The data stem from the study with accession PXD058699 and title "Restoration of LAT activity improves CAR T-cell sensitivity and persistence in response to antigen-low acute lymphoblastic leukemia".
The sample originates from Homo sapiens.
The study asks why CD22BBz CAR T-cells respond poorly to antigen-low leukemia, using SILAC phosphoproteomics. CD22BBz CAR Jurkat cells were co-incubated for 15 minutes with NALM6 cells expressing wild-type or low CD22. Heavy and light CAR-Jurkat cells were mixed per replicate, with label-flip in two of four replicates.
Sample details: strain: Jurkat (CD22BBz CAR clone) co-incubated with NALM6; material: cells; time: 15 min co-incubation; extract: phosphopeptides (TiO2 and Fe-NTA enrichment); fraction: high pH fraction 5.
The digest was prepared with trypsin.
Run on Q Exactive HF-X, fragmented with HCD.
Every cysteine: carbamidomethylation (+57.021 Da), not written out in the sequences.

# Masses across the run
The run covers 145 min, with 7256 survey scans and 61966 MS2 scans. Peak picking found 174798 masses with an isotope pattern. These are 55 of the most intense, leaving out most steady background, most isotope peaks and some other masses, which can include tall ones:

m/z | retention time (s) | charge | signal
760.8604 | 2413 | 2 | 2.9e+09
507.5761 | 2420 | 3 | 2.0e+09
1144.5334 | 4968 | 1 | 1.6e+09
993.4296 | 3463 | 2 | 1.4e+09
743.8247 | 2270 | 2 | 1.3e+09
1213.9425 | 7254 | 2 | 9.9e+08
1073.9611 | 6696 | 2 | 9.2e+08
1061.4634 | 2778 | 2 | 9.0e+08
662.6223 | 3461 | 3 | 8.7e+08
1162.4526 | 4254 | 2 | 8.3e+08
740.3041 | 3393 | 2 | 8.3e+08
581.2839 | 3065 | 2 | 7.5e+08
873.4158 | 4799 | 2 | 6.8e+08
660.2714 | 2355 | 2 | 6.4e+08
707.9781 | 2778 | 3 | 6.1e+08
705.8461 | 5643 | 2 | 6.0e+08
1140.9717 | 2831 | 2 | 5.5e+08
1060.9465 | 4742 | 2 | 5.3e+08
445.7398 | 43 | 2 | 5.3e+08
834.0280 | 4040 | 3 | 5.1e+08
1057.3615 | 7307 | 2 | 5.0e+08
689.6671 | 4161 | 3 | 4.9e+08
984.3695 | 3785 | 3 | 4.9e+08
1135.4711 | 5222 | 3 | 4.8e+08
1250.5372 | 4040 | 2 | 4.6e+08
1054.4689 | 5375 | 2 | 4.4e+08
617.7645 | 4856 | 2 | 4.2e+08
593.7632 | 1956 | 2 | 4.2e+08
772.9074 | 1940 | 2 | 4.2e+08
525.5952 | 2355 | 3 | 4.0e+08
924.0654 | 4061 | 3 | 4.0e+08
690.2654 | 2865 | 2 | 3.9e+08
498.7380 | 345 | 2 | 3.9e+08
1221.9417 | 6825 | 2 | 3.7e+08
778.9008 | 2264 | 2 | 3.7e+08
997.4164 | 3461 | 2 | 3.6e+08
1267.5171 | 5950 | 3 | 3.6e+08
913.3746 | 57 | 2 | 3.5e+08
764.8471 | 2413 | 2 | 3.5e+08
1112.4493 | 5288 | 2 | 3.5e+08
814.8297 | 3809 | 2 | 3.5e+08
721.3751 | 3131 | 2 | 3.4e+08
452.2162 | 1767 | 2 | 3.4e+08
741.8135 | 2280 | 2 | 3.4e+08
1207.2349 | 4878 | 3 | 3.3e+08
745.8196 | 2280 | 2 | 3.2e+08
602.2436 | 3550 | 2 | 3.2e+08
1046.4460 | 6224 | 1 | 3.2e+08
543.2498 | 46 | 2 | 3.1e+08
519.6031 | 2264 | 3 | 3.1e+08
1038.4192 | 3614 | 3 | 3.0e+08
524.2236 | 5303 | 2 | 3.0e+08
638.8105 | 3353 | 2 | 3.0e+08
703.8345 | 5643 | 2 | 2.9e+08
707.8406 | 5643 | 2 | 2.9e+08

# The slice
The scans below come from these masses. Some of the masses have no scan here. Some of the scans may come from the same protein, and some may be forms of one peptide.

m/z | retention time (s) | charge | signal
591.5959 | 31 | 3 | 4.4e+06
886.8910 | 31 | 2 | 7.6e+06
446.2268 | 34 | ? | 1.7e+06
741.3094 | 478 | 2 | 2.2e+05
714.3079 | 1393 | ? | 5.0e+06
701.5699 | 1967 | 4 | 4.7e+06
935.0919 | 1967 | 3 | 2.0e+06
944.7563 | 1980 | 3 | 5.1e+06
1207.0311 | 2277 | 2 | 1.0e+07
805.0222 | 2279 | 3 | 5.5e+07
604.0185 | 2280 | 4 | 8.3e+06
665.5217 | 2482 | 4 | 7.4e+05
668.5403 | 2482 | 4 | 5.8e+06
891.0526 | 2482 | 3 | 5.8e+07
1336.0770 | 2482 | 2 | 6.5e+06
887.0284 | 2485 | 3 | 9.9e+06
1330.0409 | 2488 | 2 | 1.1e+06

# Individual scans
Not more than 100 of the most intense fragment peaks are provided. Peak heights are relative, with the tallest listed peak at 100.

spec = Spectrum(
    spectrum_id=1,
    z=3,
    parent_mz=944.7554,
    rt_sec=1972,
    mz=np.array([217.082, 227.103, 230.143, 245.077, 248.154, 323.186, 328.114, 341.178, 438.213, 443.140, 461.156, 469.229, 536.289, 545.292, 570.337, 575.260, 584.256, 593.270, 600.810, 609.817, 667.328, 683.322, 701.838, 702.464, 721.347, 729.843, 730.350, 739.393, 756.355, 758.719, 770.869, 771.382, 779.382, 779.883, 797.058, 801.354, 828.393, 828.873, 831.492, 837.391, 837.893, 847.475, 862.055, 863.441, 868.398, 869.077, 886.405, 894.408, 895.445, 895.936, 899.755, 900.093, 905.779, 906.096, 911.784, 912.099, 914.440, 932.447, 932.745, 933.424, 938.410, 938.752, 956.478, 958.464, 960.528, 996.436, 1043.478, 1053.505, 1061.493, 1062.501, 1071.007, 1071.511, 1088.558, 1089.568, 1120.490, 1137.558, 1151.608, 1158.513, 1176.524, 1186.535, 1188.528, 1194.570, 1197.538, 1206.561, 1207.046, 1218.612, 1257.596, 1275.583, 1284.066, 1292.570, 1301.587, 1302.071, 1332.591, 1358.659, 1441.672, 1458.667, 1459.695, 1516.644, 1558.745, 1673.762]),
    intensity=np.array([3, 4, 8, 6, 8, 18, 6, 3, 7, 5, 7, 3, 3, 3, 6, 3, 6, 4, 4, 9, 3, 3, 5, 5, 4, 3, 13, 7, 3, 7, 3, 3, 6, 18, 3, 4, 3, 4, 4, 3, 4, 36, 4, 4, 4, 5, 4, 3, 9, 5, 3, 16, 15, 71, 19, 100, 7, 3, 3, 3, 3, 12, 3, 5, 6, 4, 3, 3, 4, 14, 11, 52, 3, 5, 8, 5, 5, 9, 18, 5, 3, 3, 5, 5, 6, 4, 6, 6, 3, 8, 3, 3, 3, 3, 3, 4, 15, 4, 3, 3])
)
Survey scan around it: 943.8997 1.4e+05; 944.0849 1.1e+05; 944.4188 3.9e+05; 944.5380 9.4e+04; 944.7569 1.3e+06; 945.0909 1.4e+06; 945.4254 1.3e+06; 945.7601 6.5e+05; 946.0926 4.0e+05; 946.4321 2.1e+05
Ranked matches: {"ESEDK[Label:2H(4)]PEIEDVGS[Phospho]DEEEEK[Label:2H(4)]K[Label:2H(4)]DGDK[Label:2H(4)]": "firm"}
Fragment ions: 912.099 -> precursor-H3PO4+++, 1071.511 -> y19-H3PO4++, 323.186 -> y3, 779.883 -> y14-H3PO4++, 1176.524 -> b10, 1459.695 -> y13-H3PO4, 730.350 -> y13-H3PO4++, 938.752 -> precursor-H2O+++, 1158.513 -> b10-H2O, 609.817 -> y10++, 1120.490 -> y19++, 248.154 -> y2-H2O, 1292.570 -> b23-H3PO4++, 438.213 -> y4, 461.156 -> b4, 914.440 -> b8-H2O, 1257.596 -> b11-H2O, 960.528 -> y8, 328.114 -> b3-H2O, 584.256 -> internal PEIED, 570.337 -> y5, 1275.583 -> b11, 245.077 -> internal ED, 702.464 -> y6, 1089.568 -> y9, 1206.561 -> b21-H3PO4++, 1137.558 -> y20-H3PO4++, 443.140 -> b4-H2O, 958.464 -> y17-H3PO4++, 1186.535 -> y20++, 701.838 -> y12-H3PO4++, 837.893 -> y15-H3PO4++ iso1, 1061.493 -> b9, 1218.612 -> y10, 831.492 -> y7, 593.270 -> b5, 801.354 -> b7-H2O, 227.103 -> internal PE, 828.873 -> y14++, 600.810 -> y10-H2O++, 1516.644 -> b14-H3PO4, 932.447 -> b8, 1284.066 -> b22++, 837.391 -> y15-H3PO4++, 217.082 -> b2, 469.229 -> internal PEIE, 683.322 -> internal PEIEDV, 536.289 -> y9-H2O++, 1673.762 -> y15-H3PO4, 667.328 -> y11++, 545.292 -> y9++, 1558.745 -> y14-H3PO4, 575.260 -> b5-H2O, 1043.478 -> b9-H2O, 1332.591 -> b12

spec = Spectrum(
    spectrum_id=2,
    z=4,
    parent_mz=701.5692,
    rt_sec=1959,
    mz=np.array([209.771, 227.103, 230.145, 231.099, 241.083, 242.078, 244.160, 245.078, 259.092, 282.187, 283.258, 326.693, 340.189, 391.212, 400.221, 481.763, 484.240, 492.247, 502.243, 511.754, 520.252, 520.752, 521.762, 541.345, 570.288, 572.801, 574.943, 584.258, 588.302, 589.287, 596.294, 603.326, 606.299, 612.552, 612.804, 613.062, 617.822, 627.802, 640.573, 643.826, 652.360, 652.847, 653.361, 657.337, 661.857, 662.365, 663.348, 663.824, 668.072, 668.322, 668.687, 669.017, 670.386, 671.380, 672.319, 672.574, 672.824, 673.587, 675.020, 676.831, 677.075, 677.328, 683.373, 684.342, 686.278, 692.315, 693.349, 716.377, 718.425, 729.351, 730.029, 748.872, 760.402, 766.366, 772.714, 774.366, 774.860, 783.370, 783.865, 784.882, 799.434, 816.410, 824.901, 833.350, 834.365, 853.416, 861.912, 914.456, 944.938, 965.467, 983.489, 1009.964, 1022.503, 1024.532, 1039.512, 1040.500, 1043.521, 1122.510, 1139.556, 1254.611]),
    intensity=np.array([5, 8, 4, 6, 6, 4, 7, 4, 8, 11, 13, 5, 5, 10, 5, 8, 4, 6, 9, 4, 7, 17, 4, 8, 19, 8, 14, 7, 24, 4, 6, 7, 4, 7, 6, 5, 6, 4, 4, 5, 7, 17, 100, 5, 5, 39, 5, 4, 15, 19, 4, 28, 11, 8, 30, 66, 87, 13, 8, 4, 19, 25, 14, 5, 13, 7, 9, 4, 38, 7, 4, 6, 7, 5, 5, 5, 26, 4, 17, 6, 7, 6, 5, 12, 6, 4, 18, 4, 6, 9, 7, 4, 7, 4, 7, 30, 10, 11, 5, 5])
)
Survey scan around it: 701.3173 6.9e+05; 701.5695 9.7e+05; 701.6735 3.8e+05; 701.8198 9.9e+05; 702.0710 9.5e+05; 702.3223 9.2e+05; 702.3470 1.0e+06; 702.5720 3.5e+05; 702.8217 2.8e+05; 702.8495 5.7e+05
Ranked matches: {"EEK[Label:2H(4)]ESEDK[Label:2H(4)]PEIEDVGS[Phospho]DEEEEK[Label:2H(4)]K[Label:2H(4)]": "firm"}
Fragment ions: 653.361 -> y5-NH3, 1040.500 -> y9-H3PO4, 774.860 -> b13-H2O++, 677.328 -> precursor-H3PO4++++ iso1, 677.075 -> precursor-H3PO4++++, 570.288 -> y10-H3PO4++, 861.912 -> b15++, 520.752 -> y9-H3PO4++, 783.865 -> b13++, 574.943 -> b15+++, 283.258 -> y2, 833.350 -> b7-H2O, 670.386 -> y5, 391.212 -> b3, 502.243 -> b4-H2O, 965.467 -> b8-H2O, 259.092 -> b2, 541.345 -> y4, 584.258 -> internal PEIED, 692.315 -> y12-H3PO4++, 520.252 -> b4, 983.489 -> b8, 799.434 -> y6, 231.099 -> a2, 241.083 -> b2-H2O, 748.872 -> y13-H3PO4++, 596.294 -> b10-H2O++, 492.247 -> b8++, 1139.556 -> y10-H3PO4, 400.221 -> y6++, 340.189 -> internal PEI, 326.693 -> y5-H2O++, 1254.611 -> y11-H3PO4, 914.456 -> y7, 627.802 -> y11-H3PO4++

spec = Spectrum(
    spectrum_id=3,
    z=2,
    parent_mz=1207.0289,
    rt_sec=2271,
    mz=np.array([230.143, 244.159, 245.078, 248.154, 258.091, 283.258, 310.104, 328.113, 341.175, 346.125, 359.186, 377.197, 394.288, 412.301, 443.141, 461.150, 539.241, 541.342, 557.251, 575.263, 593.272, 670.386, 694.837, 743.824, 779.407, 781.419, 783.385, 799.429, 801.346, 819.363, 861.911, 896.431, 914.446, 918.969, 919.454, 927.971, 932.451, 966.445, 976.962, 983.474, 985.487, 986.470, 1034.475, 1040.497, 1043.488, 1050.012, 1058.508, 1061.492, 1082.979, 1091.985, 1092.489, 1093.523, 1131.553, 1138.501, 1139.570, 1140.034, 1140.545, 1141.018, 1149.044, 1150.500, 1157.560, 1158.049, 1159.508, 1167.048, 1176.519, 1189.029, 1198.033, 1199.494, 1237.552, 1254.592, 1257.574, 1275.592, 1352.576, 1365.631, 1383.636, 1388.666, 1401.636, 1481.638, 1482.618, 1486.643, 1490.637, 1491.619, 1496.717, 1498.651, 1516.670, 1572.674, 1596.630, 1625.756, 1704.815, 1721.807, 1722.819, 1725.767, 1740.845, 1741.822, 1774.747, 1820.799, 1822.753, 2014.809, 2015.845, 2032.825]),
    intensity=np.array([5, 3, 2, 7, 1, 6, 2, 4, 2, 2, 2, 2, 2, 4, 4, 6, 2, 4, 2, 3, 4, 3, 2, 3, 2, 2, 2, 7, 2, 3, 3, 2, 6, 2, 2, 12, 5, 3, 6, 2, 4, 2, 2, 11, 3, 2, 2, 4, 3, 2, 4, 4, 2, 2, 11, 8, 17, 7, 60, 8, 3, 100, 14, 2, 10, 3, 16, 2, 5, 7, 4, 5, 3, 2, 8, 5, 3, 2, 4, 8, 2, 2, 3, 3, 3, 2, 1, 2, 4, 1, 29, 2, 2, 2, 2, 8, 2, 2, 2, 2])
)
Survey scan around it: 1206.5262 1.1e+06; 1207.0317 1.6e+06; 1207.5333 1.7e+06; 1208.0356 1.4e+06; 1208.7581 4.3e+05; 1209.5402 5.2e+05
Relative to scan 2, the neutral mass is about 390.20 Da lighter. The peaks in common include that scan's y2, y4, y5, y6 and y7. Shifted by that mass: that scan's b8 to 593.272 (b5 here).
Ranked matches: {"ESEDK[Label:2H(4)]PEIEDVGS[Phospho]DEEEEK[Label:2H(4)]K[Label:2H(4)]": "firm"}
Fragment ions: 1158.049 -> precursor-H3PO4++, 1722.819 -> y15-H3PO4, 1198.033 -> precursor-H2O++, 1159.508 -> b10-NH3, 927.971 -> y16-H3PO4++, 1139.570 -> y10-H3PO4, 1040.497 -> y9-H3PO4, 1176.519 -> b10, 1820.799 -> y15, 1383.636 -> y12-H3PO4, 799.429 -> y6, 248.154 -> internal DK[Label:2H(4)], 1254.592 -> y11-H3PO4, 283.258 -> y2, 914.446 -> y7, 976.962 -> y16++, 461.150 -> b4, 1275.592 -> b11, 1237.552 -> y10, 932.451 -> b8, 593.272 -> b5, 328.113 -> b3-H2O, 985.487 -> y17-H3PO4++, 443.141 -> b4-H2O, 541.342 -> y4, 1257.574 -> b11-H2O, 1061.492 -> b9, 1093.523 -> y19-H3PO4++, 412.301 -> y3, 1496.717 -> y13-H3PO4, 575.263 -> b5-H2O, 670.386 -> y5, 861.911 -> y15-H3PO4++, 1352.576 -> y11, 1516.670 -> b14-H3PO4, 1082.979 -> b19-H3PO4++, 819.363 -> b7, 1043.488 -> b9-H2O, 1401.636 -> b13-H3PO4, 394.288 -> y3-H2O, 2032.825 -> b18-H3PO4, 801.346 -> b7-H2O, 245.078 -> internal ED, 1034.475 -> y17++, 781.419 -> y6-H2O, 1050.012 -> y18-H3PO4++, 359.186 -> internal EDK[Label:2H(4)]-H2O, 1625.756 -> y14-H3PO4, 346.125 -> b3, 983.474 -> y8-H3PO4, 1774.747 -> b16-H3PO4, 377.197 -> internal EDK[Label:2H(4)], 1596.630 -> b14-H2O

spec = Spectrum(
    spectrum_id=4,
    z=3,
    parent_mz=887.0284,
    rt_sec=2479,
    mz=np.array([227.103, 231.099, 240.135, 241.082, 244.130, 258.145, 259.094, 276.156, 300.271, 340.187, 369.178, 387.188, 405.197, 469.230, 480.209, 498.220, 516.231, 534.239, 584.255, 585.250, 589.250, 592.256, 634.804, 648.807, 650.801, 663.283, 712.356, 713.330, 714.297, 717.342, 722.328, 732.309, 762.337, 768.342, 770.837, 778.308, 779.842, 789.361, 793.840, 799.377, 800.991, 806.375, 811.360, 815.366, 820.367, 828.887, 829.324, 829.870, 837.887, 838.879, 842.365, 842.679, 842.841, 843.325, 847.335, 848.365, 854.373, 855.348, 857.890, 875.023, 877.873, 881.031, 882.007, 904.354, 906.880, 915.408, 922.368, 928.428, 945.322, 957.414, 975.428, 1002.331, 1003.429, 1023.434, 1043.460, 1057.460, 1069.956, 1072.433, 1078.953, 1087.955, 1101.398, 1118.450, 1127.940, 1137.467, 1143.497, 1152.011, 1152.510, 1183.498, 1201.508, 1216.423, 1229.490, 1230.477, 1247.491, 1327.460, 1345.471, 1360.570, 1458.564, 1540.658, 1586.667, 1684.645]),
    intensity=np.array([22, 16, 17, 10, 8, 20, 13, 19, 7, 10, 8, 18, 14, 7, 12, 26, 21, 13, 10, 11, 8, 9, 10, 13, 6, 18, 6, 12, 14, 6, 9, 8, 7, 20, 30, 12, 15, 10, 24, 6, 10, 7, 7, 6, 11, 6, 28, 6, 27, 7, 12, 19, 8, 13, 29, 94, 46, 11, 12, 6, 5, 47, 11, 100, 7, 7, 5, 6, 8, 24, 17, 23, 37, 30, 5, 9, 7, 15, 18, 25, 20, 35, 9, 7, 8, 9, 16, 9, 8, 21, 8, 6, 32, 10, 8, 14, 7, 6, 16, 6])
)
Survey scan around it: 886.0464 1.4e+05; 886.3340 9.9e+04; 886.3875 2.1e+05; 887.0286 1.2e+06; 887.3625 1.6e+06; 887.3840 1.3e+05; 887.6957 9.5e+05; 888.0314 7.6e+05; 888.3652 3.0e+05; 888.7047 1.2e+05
Ranked matches: {"EEKESEDKPEIEDVGS[Phospho]DEEEEK": "firm"}
Fragment ions: 904.354 -> y8-H3PO4, 881.031 -> precursor-H2O+++, 854.373 -> precursor-H3PO4+++, 1003.429 -> y9-H3PO4, 1118.450 -> y10-H3PO4, 1247.491 -> y11-H3PO4, 770.837 -> b13-H2O++, 1023.434 -> y18-H3PO4++, 847.335 -> b7, 829.324 -> b7-H2O, 498.220 -> b4-H2O, 1087.955 -> y19-H3PO4++, 793.840 -> y14-H3PO4++, 957.414 -> b8-H2O, 1002.331 -> y8, 227.103 -> internal PE, 516.231 -> b4, 1216.423 -> y10, 1101.398 -> y9, 258.145 -> y2-H2O, 276.156 -> y2, 387.188 -> b3, 1078.953 -> b19-H3PO4++, 663.283 -> y5, 975.428 -> b8, 1586.667 -> y14-H3PO4, 1152.510 -> y20-H3PO4++ iso1, 231.099 -> a2, 1072.433 -> y18++, 779.842 -> b13++, 714.297 -> b6-H2O, 1360.570 -> y12-H3PO4, 405.197 -> y3, 259.094 -> b2, 534.239 -> y4, 648.807 -> b11-H2O++, 857.890 -> b15++, 713.330 -> b12-H2O++, 778.308 -> y6, 585.250 -> b5-H2O, 820.367 -> b14-H2O++, 1327.460 -> y11-H2O, 584.255 -> internal PEIED, 340.187 -> internal PEI, 241.082 -> b2-H2O, 1152.011 -> y20-H3PO4++, 592.256 -> b10-H2O++, 722.328 -> b12++, 1183.498 -> b10-H2O, 1127.940 -> b19++, 244.130 -> internal DK, 369.178 -> b3-H2O, 1345.471 -> y11, 1201.508 -> b10, 945.322 -> y7, 842.841 -> y14++, 732.309 -> b6, 469.230 -> internal PEIE, 915.408 -> y16-H3PO4++, 1458.564 -> y12, 906.880 -> y15++, 1540.658 -> b13-H2O, 1684.645 -> y14

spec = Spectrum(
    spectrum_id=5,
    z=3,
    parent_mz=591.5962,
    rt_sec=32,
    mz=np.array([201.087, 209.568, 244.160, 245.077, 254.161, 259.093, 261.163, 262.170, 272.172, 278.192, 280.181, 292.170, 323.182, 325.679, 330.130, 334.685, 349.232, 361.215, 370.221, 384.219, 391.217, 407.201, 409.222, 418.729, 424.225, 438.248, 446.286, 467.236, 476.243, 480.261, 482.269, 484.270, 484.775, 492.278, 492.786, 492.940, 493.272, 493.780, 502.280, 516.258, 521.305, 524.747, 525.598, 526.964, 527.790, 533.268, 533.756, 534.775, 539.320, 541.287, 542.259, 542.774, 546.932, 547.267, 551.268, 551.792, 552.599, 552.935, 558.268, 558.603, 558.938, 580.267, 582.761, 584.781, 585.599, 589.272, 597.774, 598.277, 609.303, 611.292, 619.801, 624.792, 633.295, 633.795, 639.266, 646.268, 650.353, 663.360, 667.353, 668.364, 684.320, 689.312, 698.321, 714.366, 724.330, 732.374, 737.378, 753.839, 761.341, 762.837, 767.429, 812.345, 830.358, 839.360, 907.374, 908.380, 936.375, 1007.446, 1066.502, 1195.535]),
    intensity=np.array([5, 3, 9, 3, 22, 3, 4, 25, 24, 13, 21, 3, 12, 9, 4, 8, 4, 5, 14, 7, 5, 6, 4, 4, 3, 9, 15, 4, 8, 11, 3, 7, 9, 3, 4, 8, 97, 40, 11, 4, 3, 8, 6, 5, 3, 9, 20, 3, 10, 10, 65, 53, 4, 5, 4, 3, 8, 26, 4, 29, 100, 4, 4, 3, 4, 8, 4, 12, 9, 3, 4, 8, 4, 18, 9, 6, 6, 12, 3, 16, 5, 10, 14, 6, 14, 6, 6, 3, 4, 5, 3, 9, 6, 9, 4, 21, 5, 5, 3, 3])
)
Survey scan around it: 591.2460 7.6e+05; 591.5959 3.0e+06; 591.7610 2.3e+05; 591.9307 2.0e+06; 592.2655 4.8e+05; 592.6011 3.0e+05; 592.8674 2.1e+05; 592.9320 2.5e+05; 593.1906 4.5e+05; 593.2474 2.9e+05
Ranked matches: {"ER[Label:13C(6)]DK[Label:2H(4)]EVS[Phospho]DDEAEEK[Label:2H(4)]": "firm"}
Fragment ions: 558.938 -> precursor-H3PO4+++, 262.170 -> y2-H2O, 280.181 -> y2, 908.380 -> y8-H3PO4, 533.756 -> b9-H3PO4++, 633.795 -> b11-H3PO4++, 668.364 -> b5, 698.321 -> b12-H3PO4++, 724.330 -> y6, 598.277 -> b10-H3PO4++, 480.261 -> y4, 539.320 -> b4, 839.360 -> y7, 609.303 -> y5, 325.679 -> b5-H2O++, 476.243 -> b8-H3PO4++, 334.685 -> b5++, 384.219 -> b6++, 650.353 -> b5-H2O, 407.201 -> b3, 762.837 -> b13-H3PO4++, 391.217 -> y3-H2O, 1007.446 -> y9-H3PO4, 418.729 -> b7-H3PO4++, 585.599 -> precursor-H2O+++, 330.130 -> internal EAE, 409.222 -> y3, 1066.502 -> b9-H3PO4, 767.429 -> b6, 521.305 -> b4-H2O, 292.170 -> b2

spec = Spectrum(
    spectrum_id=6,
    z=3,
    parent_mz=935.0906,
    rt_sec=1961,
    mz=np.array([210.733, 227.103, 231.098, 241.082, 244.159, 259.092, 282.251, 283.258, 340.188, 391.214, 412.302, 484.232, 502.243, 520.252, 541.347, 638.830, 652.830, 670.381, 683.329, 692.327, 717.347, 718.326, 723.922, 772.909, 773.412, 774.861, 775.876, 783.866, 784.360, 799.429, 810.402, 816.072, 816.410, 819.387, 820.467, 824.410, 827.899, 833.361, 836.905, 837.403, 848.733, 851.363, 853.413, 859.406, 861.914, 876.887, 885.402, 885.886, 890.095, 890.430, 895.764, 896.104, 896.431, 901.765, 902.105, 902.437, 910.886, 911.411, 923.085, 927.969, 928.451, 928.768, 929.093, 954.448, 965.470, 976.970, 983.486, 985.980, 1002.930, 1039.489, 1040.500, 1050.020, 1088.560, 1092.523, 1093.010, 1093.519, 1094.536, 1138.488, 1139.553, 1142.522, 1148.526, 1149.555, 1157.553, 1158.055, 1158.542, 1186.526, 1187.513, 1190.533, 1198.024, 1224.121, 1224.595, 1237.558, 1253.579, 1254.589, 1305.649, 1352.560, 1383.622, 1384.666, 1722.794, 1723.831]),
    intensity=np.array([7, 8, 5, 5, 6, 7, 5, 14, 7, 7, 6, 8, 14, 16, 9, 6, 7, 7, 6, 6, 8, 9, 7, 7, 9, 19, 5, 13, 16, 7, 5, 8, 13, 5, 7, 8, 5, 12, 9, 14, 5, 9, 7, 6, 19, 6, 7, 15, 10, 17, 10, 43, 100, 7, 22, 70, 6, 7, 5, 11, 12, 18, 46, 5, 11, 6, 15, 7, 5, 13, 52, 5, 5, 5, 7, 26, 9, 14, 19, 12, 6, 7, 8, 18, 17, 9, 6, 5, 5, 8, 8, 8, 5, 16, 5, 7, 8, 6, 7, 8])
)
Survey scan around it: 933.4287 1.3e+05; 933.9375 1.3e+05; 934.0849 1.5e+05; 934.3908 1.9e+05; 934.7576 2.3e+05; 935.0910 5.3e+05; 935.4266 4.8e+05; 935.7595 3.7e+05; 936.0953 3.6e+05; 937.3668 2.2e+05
Same neutral mass as scan 2, at another charge and at about the same time. Recurring here: scan 2's b4, b8, b13++, b15++, y2, y4, y5 and y6.
Ranked matches: {"EEK[Label:2H(4)]ESEDK[Label:2H(4)]PEIEDVGS[Phospho]DEEEEK[Label:2H(4)]K[Label:2H(4)]": "firm"}
Fragment ions: 896.431 -> y7-H2O, 902.437 -> precursor-H3PO4+++, 1040.500 -> y9-H3PO4, 929.093 -> precursor-H2O+++, 1093.519 -> y19-H3PO4++, 1139.553 -> y10-H3PO4, 774.861 -> b13-H2O++, 861.914 -> b15++, 1158.055 -> y20-H3PO4++, 520.252 -> b4, 1254.589 -> y11-H3PO4, 983.486 -> b8, 502.243 -> b4-H2O, 283.258 -> y2, 1138.488 -> y9, 783.866 -> b13++, 833.361 -> b7-H2O, 1142.522 -> y19++, 965.470 -> b8-H2O, 927.969 -> y16-H3PO4++, 851.363 -> b7, 718.326 -> b6-H2O, 541.347 -> y4, 227.103 -> internal PE, 824.410 -> b14-H2O++, 1383.622 -> y12-H3PO4, 1224.121 -> y21-H3PO4++, 717.347 -> b12-H2O++, 1237.558 -> y10, 670.381 -> y5, 799.429 -> y6, 853.413 -> b15-NH3++, 1352.560 -> y11, 1722.794 -> b15, 652.830 -> b11-H2O++, 259.092 -> b2, 391.214 -> b3, 340.188 -> internal PEI, 683.329 -> internal PEIEDV, 910.886 -> y15++, 692.327 -> y12-H3PO4++, 976.970 -> y16++, 412.302 -> y3, 241.082 -> b2-H2O, 1198.024 -> y20-H2O++, 1050.020 -> y18-H3PO4++, 231.098 -> a2, 1002.930 -> b17++, 1305.649 -> b11-NH3

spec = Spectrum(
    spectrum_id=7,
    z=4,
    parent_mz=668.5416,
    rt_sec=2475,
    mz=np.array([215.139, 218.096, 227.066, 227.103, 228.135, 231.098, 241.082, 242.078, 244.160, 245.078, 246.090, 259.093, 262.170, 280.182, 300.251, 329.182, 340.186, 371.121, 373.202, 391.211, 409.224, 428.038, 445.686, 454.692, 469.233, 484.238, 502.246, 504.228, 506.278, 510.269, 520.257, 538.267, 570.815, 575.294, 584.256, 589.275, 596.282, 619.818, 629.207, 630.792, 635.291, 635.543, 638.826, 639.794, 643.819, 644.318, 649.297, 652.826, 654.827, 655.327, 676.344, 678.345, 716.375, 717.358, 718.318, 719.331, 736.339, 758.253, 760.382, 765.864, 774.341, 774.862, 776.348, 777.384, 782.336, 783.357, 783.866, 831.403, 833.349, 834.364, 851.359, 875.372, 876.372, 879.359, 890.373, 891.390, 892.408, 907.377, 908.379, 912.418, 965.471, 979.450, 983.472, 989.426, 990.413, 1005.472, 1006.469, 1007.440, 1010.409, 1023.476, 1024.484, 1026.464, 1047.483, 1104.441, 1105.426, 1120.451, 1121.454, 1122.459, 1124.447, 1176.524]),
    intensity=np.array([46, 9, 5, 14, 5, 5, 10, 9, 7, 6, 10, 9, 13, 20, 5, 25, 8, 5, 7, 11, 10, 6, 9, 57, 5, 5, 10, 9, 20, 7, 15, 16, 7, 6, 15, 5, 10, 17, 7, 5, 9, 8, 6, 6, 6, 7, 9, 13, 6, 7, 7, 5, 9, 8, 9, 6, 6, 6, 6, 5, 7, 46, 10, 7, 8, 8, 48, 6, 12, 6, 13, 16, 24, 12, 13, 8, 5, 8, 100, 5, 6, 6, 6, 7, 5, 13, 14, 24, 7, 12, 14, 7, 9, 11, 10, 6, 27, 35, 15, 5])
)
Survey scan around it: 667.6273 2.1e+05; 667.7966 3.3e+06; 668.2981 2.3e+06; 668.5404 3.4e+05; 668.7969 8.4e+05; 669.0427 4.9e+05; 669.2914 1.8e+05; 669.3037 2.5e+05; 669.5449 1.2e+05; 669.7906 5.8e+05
Relative to scan 2, the neutral mass is about 132.11 Da lighter. The peaks in common include that scan's b2, b3, b4, b8 and b13++. Moved by the same mass: scan 2's y4 to 409.224 (y3 here), y5 to 538.267 (y4 here), y7 to 782.336 (y6 here).
Ranked matches: {"EEK[Label:2H(4)]ESEDK[Label:2H(4)]PEIEDVGS[Phospho]DEEEEK[Label:2H(4)]": "firm"}
Fragment ions: 908.379 -> y8-H3PO4, 454.692 -> y8-H3PO4++, 783.866 -> b13++, 774.862 -> b13-H2O++, 1007.440 -> y9-H3PO4, 280.182 -> y2, 538.267 -> y4, 520.257 -> b4, 584.256 -> internal PEIED, 227.103 -> internal PE, 851.359 -> b7, 652.826 -> b11-H2O++, 262.170 -> y2-H2O, 833.349 -> b7-H2O, 391.211 -> b3, 502.246 -> b4-H2O, 241.082 -> b2-H2O, 596.282 -> b10-H2O++, 409.224 -> y3, 1105.426 -> y9, 718.318 -> b6-H2O, 504.228 -> y9-H3PO4++, 649.297 -> y5-H2O, 259.093 -> b2, 782.336 -> y6, 340.186 -> internal PEI, 373.202 -> b3-H2O, 965.471 -> b8-H2O, 245.078 -> internal ED, 983.472 -> b8, 227.066 -> internal ED-H2O, 231.098 -> a2, 469.233 -> internal PEIE, 589.275 -> b5-H2O

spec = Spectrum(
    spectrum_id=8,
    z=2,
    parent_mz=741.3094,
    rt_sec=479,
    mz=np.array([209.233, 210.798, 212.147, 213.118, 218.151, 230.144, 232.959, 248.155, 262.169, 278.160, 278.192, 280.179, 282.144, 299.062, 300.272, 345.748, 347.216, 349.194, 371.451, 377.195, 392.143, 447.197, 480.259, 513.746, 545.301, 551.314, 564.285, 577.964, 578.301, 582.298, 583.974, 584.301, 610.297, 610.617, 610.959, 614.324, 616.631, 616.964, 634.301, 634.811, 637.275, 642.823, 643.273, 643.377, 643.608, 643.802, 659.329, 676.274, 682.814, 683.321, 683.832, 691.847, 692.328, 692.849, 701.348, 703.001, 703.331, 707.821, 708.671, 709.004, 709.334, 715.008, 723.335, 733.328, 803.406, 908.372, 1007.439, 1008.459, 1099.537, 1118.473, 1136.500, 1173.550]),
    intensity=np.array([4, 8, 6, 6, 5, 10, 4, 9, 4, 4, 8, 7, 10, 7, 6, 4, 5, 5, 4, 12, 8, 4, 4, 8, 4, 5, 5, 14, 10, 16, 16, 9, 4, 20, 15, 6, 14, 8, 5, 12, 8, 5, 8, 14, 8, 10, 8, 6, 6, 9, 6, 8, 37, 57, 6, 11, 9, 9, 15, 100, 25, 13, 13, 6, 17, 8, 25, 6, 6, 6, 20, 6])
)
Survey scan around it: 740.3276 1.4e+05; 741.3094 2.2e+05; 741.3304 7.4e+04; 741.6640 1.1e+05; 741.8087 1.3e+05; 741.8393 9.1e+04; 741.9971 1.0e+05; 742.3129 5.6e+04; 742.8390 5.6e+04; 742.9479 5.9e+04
Compared with scan 5, the neutral mass is about 291.16 Da lighter. The peaks in common include scan 5's y2 and y4. Shifted by that mass: scan 5's b4 to 248.155 (b2 here), b5 to 377.195 (b3 here).
Ranked matches: {"DK[Label:2H(4)]EVS[Phospho]DDEAEEK[Label:2H(4)]": "firm"}
Fragment ions: 692.328 -> precursor-H3PO4++, 1007.439 -> y9-H3PO4, 1136.500 -> y10-H3PO4, 377.195 -> b3, 634.811 -> y11-H3PO4++, 230.144 -> b2-H2O, 248.155 -> b2, 908.372 -> y8-H3PO4, 643.273 -> b5, 280.179 -> y2, 262.169 -> y2-H2O, 480.259 -> y4

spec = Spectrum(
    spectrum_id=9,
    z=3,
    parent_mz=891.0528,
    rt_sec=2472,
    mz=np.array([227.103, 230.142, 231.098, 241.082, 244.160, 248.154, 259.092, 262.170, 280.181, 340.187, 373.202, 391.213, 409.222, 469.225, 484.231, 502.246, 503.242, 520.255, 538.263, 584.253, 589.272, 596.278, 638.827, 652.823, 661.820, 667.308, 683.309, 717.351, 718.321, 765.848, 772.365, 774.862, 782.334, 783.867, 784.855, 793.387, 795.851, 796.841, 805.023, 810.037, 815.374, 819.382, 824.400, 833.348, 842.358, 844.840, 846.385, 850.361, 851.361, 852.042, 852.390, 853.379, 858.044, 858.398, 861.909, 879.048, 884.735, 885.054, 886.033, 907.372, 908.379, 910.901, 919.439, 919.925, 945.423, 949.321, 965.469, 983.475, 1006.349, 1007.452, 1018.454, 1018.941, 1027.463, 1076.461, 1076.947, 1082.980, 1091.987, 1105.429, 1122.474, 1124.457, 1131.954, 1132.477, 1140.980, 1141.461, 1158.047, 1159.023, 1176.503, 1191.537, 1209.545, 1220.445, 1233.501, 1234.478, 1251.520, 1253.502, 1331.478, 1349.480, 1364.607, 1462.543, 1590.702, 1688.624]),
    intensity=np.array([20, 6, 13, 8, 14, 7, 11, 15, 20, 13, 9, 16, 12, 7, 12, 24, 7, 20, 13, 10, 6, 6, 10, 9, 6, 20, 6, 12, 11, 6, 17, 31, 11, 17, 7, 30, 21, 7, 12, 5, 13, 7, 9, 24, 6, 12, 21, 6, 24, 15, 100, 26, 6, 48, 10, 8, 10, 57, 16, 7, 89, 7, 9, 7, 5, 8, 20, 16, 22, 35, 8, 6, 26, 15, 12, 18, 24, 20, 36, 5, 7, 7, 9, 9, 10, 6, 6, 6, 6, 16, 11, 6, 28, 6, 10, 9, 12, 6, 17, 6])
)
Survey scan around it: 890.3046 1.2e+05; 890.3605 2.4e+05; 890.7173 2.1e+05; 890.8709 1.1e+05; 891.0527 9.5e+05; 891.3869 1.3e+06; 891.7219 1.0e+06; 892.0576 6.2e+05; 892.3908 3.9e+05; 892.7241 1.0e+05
The same neutral mass as scan 7, at another charge and at about the same time. The peaks in common include that scan's b7, b8, b13++, y2, y3, y4, y6 and y9.
Ranked matches: {"EEK[Label:2H(4)]ESEDK[Label:2H(4)]PEIEDVGS[Phospho]DEEEEK[Label:2H(4)]": "firm"}
Fragment ions: 908.379 -> y8-H3PO4, 885.054 -> precursor-H2O+++, 858.398 -> precursor-H3PO4+++, 1122.474 -> y10-H3PO4, 1007.452 -> y9-H3PO4, 774.862 -> b13-H2O++, 1251.520 -> y11-H3PO4, 1027.463 -> y18-H3PO4++, 851.361 -> b7, 1091.987 -> y19-H3PO4++, 502.246 -> b4-H2O, 833.348 -> b7-H2O, 1006.349 -> y8, 795.851 -> y14-H3PO4++, 227.103 -> internal PE, 520.255 -> b4, 965.469 -> b8-H2O, 280.181 -> y2, 667.308 -> y5, 1105.429 -> y9, 1082.980 -> b19-H3PO4++, 783.867 -> b13++, 1590.702 -> y14-H3PO4, 391.213 -> b3, 983.475 -> b8, 1220.445 -> y10, 262.170 -> y2-H2O, 1076.461 -> y18++, 231.098 -> a2, 538.263 -> y4, 340.187 -> internal PEI, 717.351 -> b12-H2O++, 844.840 -> y14++, 1364.607 -> y12-H3PO4, 409.222 -> y3, 805.023 -> y20+++, 718.321 -> b6-H2O, 259.092 -> b2, 782.334 -> y6, 1331.478 -> y11-H2O, 1158.047 -> y20-H3PO4++, 584.253 -> internal PEIED, 861.909 -> b15++, 824.400 -> b14-H2O++, 373.202 -> b3-H2O, 919.439 -> y16-H3PO4++, 1140.980 -> y19++, 1349.480 -> y11, 652.823 -> b11-H2O++, 241.082 -> b2-H2O, 1018.454 -> b18-H3PO4++, 949.321 -> y7, 248.154 -> internal DK[Label:2H(4)], 1132.477 -> y19-NH3++, 910.901 -> y15++, 1131.954 -> b19++, 589.272 -> b5-H2O, 661.820 -> b11++, 596.278 -> b10-H2O++, 945.423 -> b16++

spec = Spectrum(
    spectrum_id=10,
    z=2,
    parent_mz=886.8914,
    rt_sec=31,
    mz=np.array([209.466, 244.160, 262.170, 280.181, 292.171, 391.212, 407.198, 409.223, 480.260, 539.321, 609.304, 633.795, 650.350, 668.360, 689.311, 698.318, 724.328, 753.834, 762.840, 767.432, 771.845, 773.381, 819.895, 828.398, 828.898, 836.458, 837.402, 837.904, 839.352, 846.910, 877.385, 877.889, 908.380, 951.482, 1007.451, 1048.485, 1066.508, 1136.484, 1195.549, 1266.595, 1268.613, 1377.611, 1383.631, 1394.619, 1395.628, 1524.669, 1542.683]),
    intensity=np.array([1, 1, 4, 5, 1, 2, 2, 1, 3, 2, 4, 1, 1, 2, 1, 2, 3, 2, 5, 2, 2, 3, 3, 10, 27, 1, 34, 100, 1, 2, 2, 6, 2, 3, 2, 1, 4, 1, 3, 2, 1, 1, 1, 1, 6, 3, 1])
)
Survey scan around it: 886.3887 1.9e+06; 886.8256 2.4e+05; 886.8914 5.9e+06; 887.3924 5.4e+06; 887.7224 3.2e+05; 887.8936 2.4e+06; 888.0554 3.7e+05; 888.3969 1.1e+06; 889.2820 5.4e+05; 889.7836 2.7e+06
The same neutral mass as scan 5, at another charge and at about the same time. Recurring here: that scan's b5, b6, y2, y3, y4, y5, y6 and y7.
Ranked matches: {"ER[Label:13C(6)]DK[Label:2H(4)]EVS[Phospho]DDEAEEK[Label:2H(4)]": "firm"}
Fragment ions: 837.904 -> precursor-H3PO4++, 1395.628 -> b12-H3PO4, 877.889 -> precursor-H2O++, 762.840 -> b13-H3PO4++, 280.181 -> y2, 1066.508 -> b9-H3PO4, 262.170 -> y2-H2O, 609.304 -> y5, 724.328 -> y6, 480.260 -> y4, 951.482 -> b8-H3PO4, 1524.669 -> b13-H3PO4, 1195.549 -> b10-H3PO4, 773.381 -> y13-H3PO4++, 698.318 -> b12-H3PO4++, 767.432 -> b6, 1266.595 -> b11-H3PO4, 1007.451 -> y9-H3PO4, 668.360 -> b5, 407.198 -> b3, 391.212 -> y3-H2O, 908.380 -> y8-H3PO4, 539.321 -> b4, 1268.613 -> y11-H3PO4, 409.223 -> y3, 633.795 -> b11-H3PO4++, 1383.631 -> y12-H3PO4, 1136.484 -> y10-H3PO4, 292.171 -> b2, 839.352 -> y7, 650.350 -> b5-H2O, 836.458 -> b7-H3PO4

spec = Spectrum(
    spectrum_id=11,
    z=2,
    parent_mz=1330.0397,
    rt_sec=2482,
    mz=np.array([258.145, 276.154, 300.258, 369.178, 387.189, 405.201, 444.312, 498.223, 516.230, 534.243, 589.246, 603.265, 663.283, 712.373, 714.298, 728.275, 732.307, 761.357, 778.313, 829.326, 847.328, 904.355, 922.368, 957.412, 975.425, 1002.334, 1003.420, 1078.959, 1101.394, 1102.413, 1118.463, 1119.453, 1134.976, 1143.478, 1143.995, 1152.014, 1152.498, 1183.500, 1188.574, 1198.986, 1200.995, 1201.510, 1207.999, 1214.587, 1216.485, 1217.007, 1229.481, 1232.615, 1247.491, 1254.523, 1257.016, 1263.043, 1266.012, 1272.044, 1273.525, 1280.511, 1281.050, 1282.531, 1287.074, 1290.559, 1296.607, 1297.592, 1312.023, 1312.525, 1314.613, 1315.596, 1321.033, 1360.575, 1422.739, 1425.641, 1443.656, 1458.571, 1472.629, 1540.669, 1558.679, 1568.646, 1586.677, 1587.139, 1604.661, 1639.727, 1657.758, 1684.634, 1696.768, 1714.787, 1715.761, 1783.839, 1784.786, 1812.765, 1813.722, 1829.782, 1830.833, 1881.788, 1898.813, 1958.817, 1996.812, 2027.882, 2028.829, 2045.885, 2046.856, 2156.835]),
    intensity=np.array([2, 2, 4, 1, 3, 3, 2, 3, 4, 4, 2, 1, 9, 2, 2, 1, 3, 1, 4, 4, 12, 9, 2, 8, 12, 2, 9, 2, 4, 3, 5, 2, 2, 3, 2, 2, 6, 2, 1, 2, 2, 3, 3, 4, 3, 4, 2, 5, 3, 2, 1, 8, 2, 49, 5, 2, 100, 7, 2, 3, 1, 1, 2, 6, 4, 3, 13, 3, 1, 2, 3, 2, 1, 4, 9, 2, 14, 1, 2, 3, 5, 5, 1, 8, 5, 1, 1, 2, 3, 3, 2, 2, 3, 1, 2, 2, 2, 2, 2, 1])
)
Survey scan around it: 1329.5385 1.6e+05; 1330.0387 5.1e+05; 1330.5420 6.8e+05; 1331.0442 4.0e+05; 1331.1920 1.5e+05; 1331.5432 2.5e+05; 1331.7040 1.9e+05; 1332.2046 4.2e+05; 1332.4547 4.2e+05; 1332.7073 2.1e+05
The same neutral mass as scan 4, in a different charge state and at about the same time. Recurring here: scan 4's y3, y4, y5, y6, y8, y9, y12 and y14.
Ranked matches: {"EEKESEDKPEIEDVGS[Phospho]DEEEEK": "firm"}
Fragment ions: 1281.050 -> precursor-H3PO4++, 1586.677 -> y14-H3PO4, 1321.033 -> precursor-H2O++, 847.328 -> b7, 975.425 -> b8, 1003.420 -> y9-H3PO4, 904.355 -> y8-H3PO4, 663.283 -> y5, 1558.679 -> b13, 1714.787 -> b15, 957.412 -> b8-H2O, 1118.463 -> y10-H3PO4, 1684.634 -> y14, 1657.758 -> b14, 516.230 -> b4, 1101.394 -> y9, 534.243 -> y4, 829.326 -> b7-H2O, 1540.669 -> b13-H2O, 1314.613 -> b11, 778.313 -> y6, 1207.999 -> b21-H3PO4++, 1443.656 -> b12, 1143.478 -> b20-H3PO4++, 498.223 -> b4-H2O, 387.189 -> b3, 1247.491 -> y11-H3PO4, 1829.782 -> y16-H3PO4, 1201.510 -> b10, 405.201 -> y3, 1898.813 -> b17-H3PO4, 732.307 -> b6, 1639.727 -> b14-H2O, 1360.575 -> y12-H3PO4, 1152.014 -> y20-H3PO4++, 714.298 -> b6-H2O, 1458.571 -> y12, 1183.500 -> b10-H2O, 1002.334 -> y8, 2045.885 -> y18-H3PO4, 1812.765 -> y15, 1425.641 -> b12-H2O, 1881.788 -> b16, 1200.995 -> y20++, 258.145 -> y2-H2O, 1996.812 -> b17, 1078.959 -> b19-H3PO4++, 276.154 -> y2, 2027.882 -> b18-H3PO4, 1296.607 -> b11-H2O, 1297.592 -> b11-NH3, 1696.768 -> b15-H2O, 369.178 -> b3-H2O, 603.265 -> b5, 1958.817 -> y17-H3PO4, 1257.016 -> y21-NH3++

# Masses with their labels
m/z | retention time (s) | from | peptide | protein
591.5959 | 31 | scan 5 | ER[Label:13C(6)]DK[Label:2H(4)]EVS[Phospho]DDEAEEK[Label:2H(4)] | HSP90AA1
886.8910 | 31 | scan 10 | ER[Label:13C(6)]DK[Label:2H(4)]EVS[Phospho]DDEAEEK[Label:2H(4)] | HSP90AA1
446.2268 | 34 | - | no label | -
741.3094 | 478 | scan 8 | DK[Label:2H(4)]EVS[Phospho]DDEAEEK[Label:2H(4)] | HSP90AA1
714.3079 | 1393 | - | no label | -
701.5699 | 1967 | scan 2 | EEK[Label:2H(4)]ESEDK[Label:2H(4)]PEIEDVGS[Phospho]DEEEEK[Label:2H(4)]K[Label:2H(4)] | HSP90AA1
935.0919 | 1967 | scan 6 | EEK[Label:2H(4)]ESEDK[Label:2H(4)]PEIEDVGS[Phospho]DEEEEK[Label:2H(4)]K[Label:2H(4)] | HSP90AA1
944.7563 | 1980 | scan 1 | ESEDK[Label:2H(4)]PEIEDVGS[Phospho]DEEEEK[Label:2H(4)]K[Label:2H(4)]DGDK[Label:2H(4)] | HSP90AA1
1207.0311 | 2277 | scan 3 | ESEDK[Label:2H(4)]PEIEDVGS[Phospho]DEEEEK[Label:2H(4)]K[Label:2H(4)] | HSP90AA1
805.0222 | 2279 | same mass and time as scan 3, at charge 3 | ESEDK[Label:2H(4)]PEIEDVGS[Phospho]DEEEEK[Label:2H(4)]K[Label:2H(4)] | HSP90AA1
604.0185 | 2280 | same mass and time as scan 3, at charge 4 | ESEDK[Label:2H(4)]PEIEDVGS[Phospho]DEEEEK[Label:2H(4)]K[Label:2H(4)] | HSP90AA1
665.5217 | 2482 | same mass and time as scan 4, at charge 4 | EEKESEDKPEIEDVGS[Phospho]DEEEEK | HSP90AA1
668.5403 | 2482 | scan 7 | EEK[Label:2H(4)]ESEDK[Label:2H(4)]PEIEDVGS[Phospho]DEEEEK[Label:2H(4)] | HSP90AA1
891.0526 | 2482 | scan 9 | EEK[Label:2H(4)]ESEDK[Label:2H(4)]PEIEDVGS[Phospho]DEEEEK[Label:2H(4)] | HSP90AA1
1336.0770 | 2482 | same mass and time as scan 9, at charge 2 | EEK[Label:2H(4)]ESEDK[Label:2H(4)]PEIEDVGS[Phospho]DEEEEK[Label:2H(4)] | HSP90AA1
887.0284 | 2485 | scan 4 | EEKESEDKPEIEDVGS[Phospho]DEEEEK | HSP90AA1
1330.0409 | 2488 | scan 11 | EEKESEDKPEIEDVGS[Phospho]DEEEEK | HSP90AA1

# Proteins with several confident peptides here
- Scans 1, 2, 3, 4, 5, 6, 7, 8, 9, 10 and 11: 6 peptides of Heat shock protein HSP 90-alpha (HSP90AA1, P07900). These scans cover residues 225-238 and 248-274 of its 732 residues.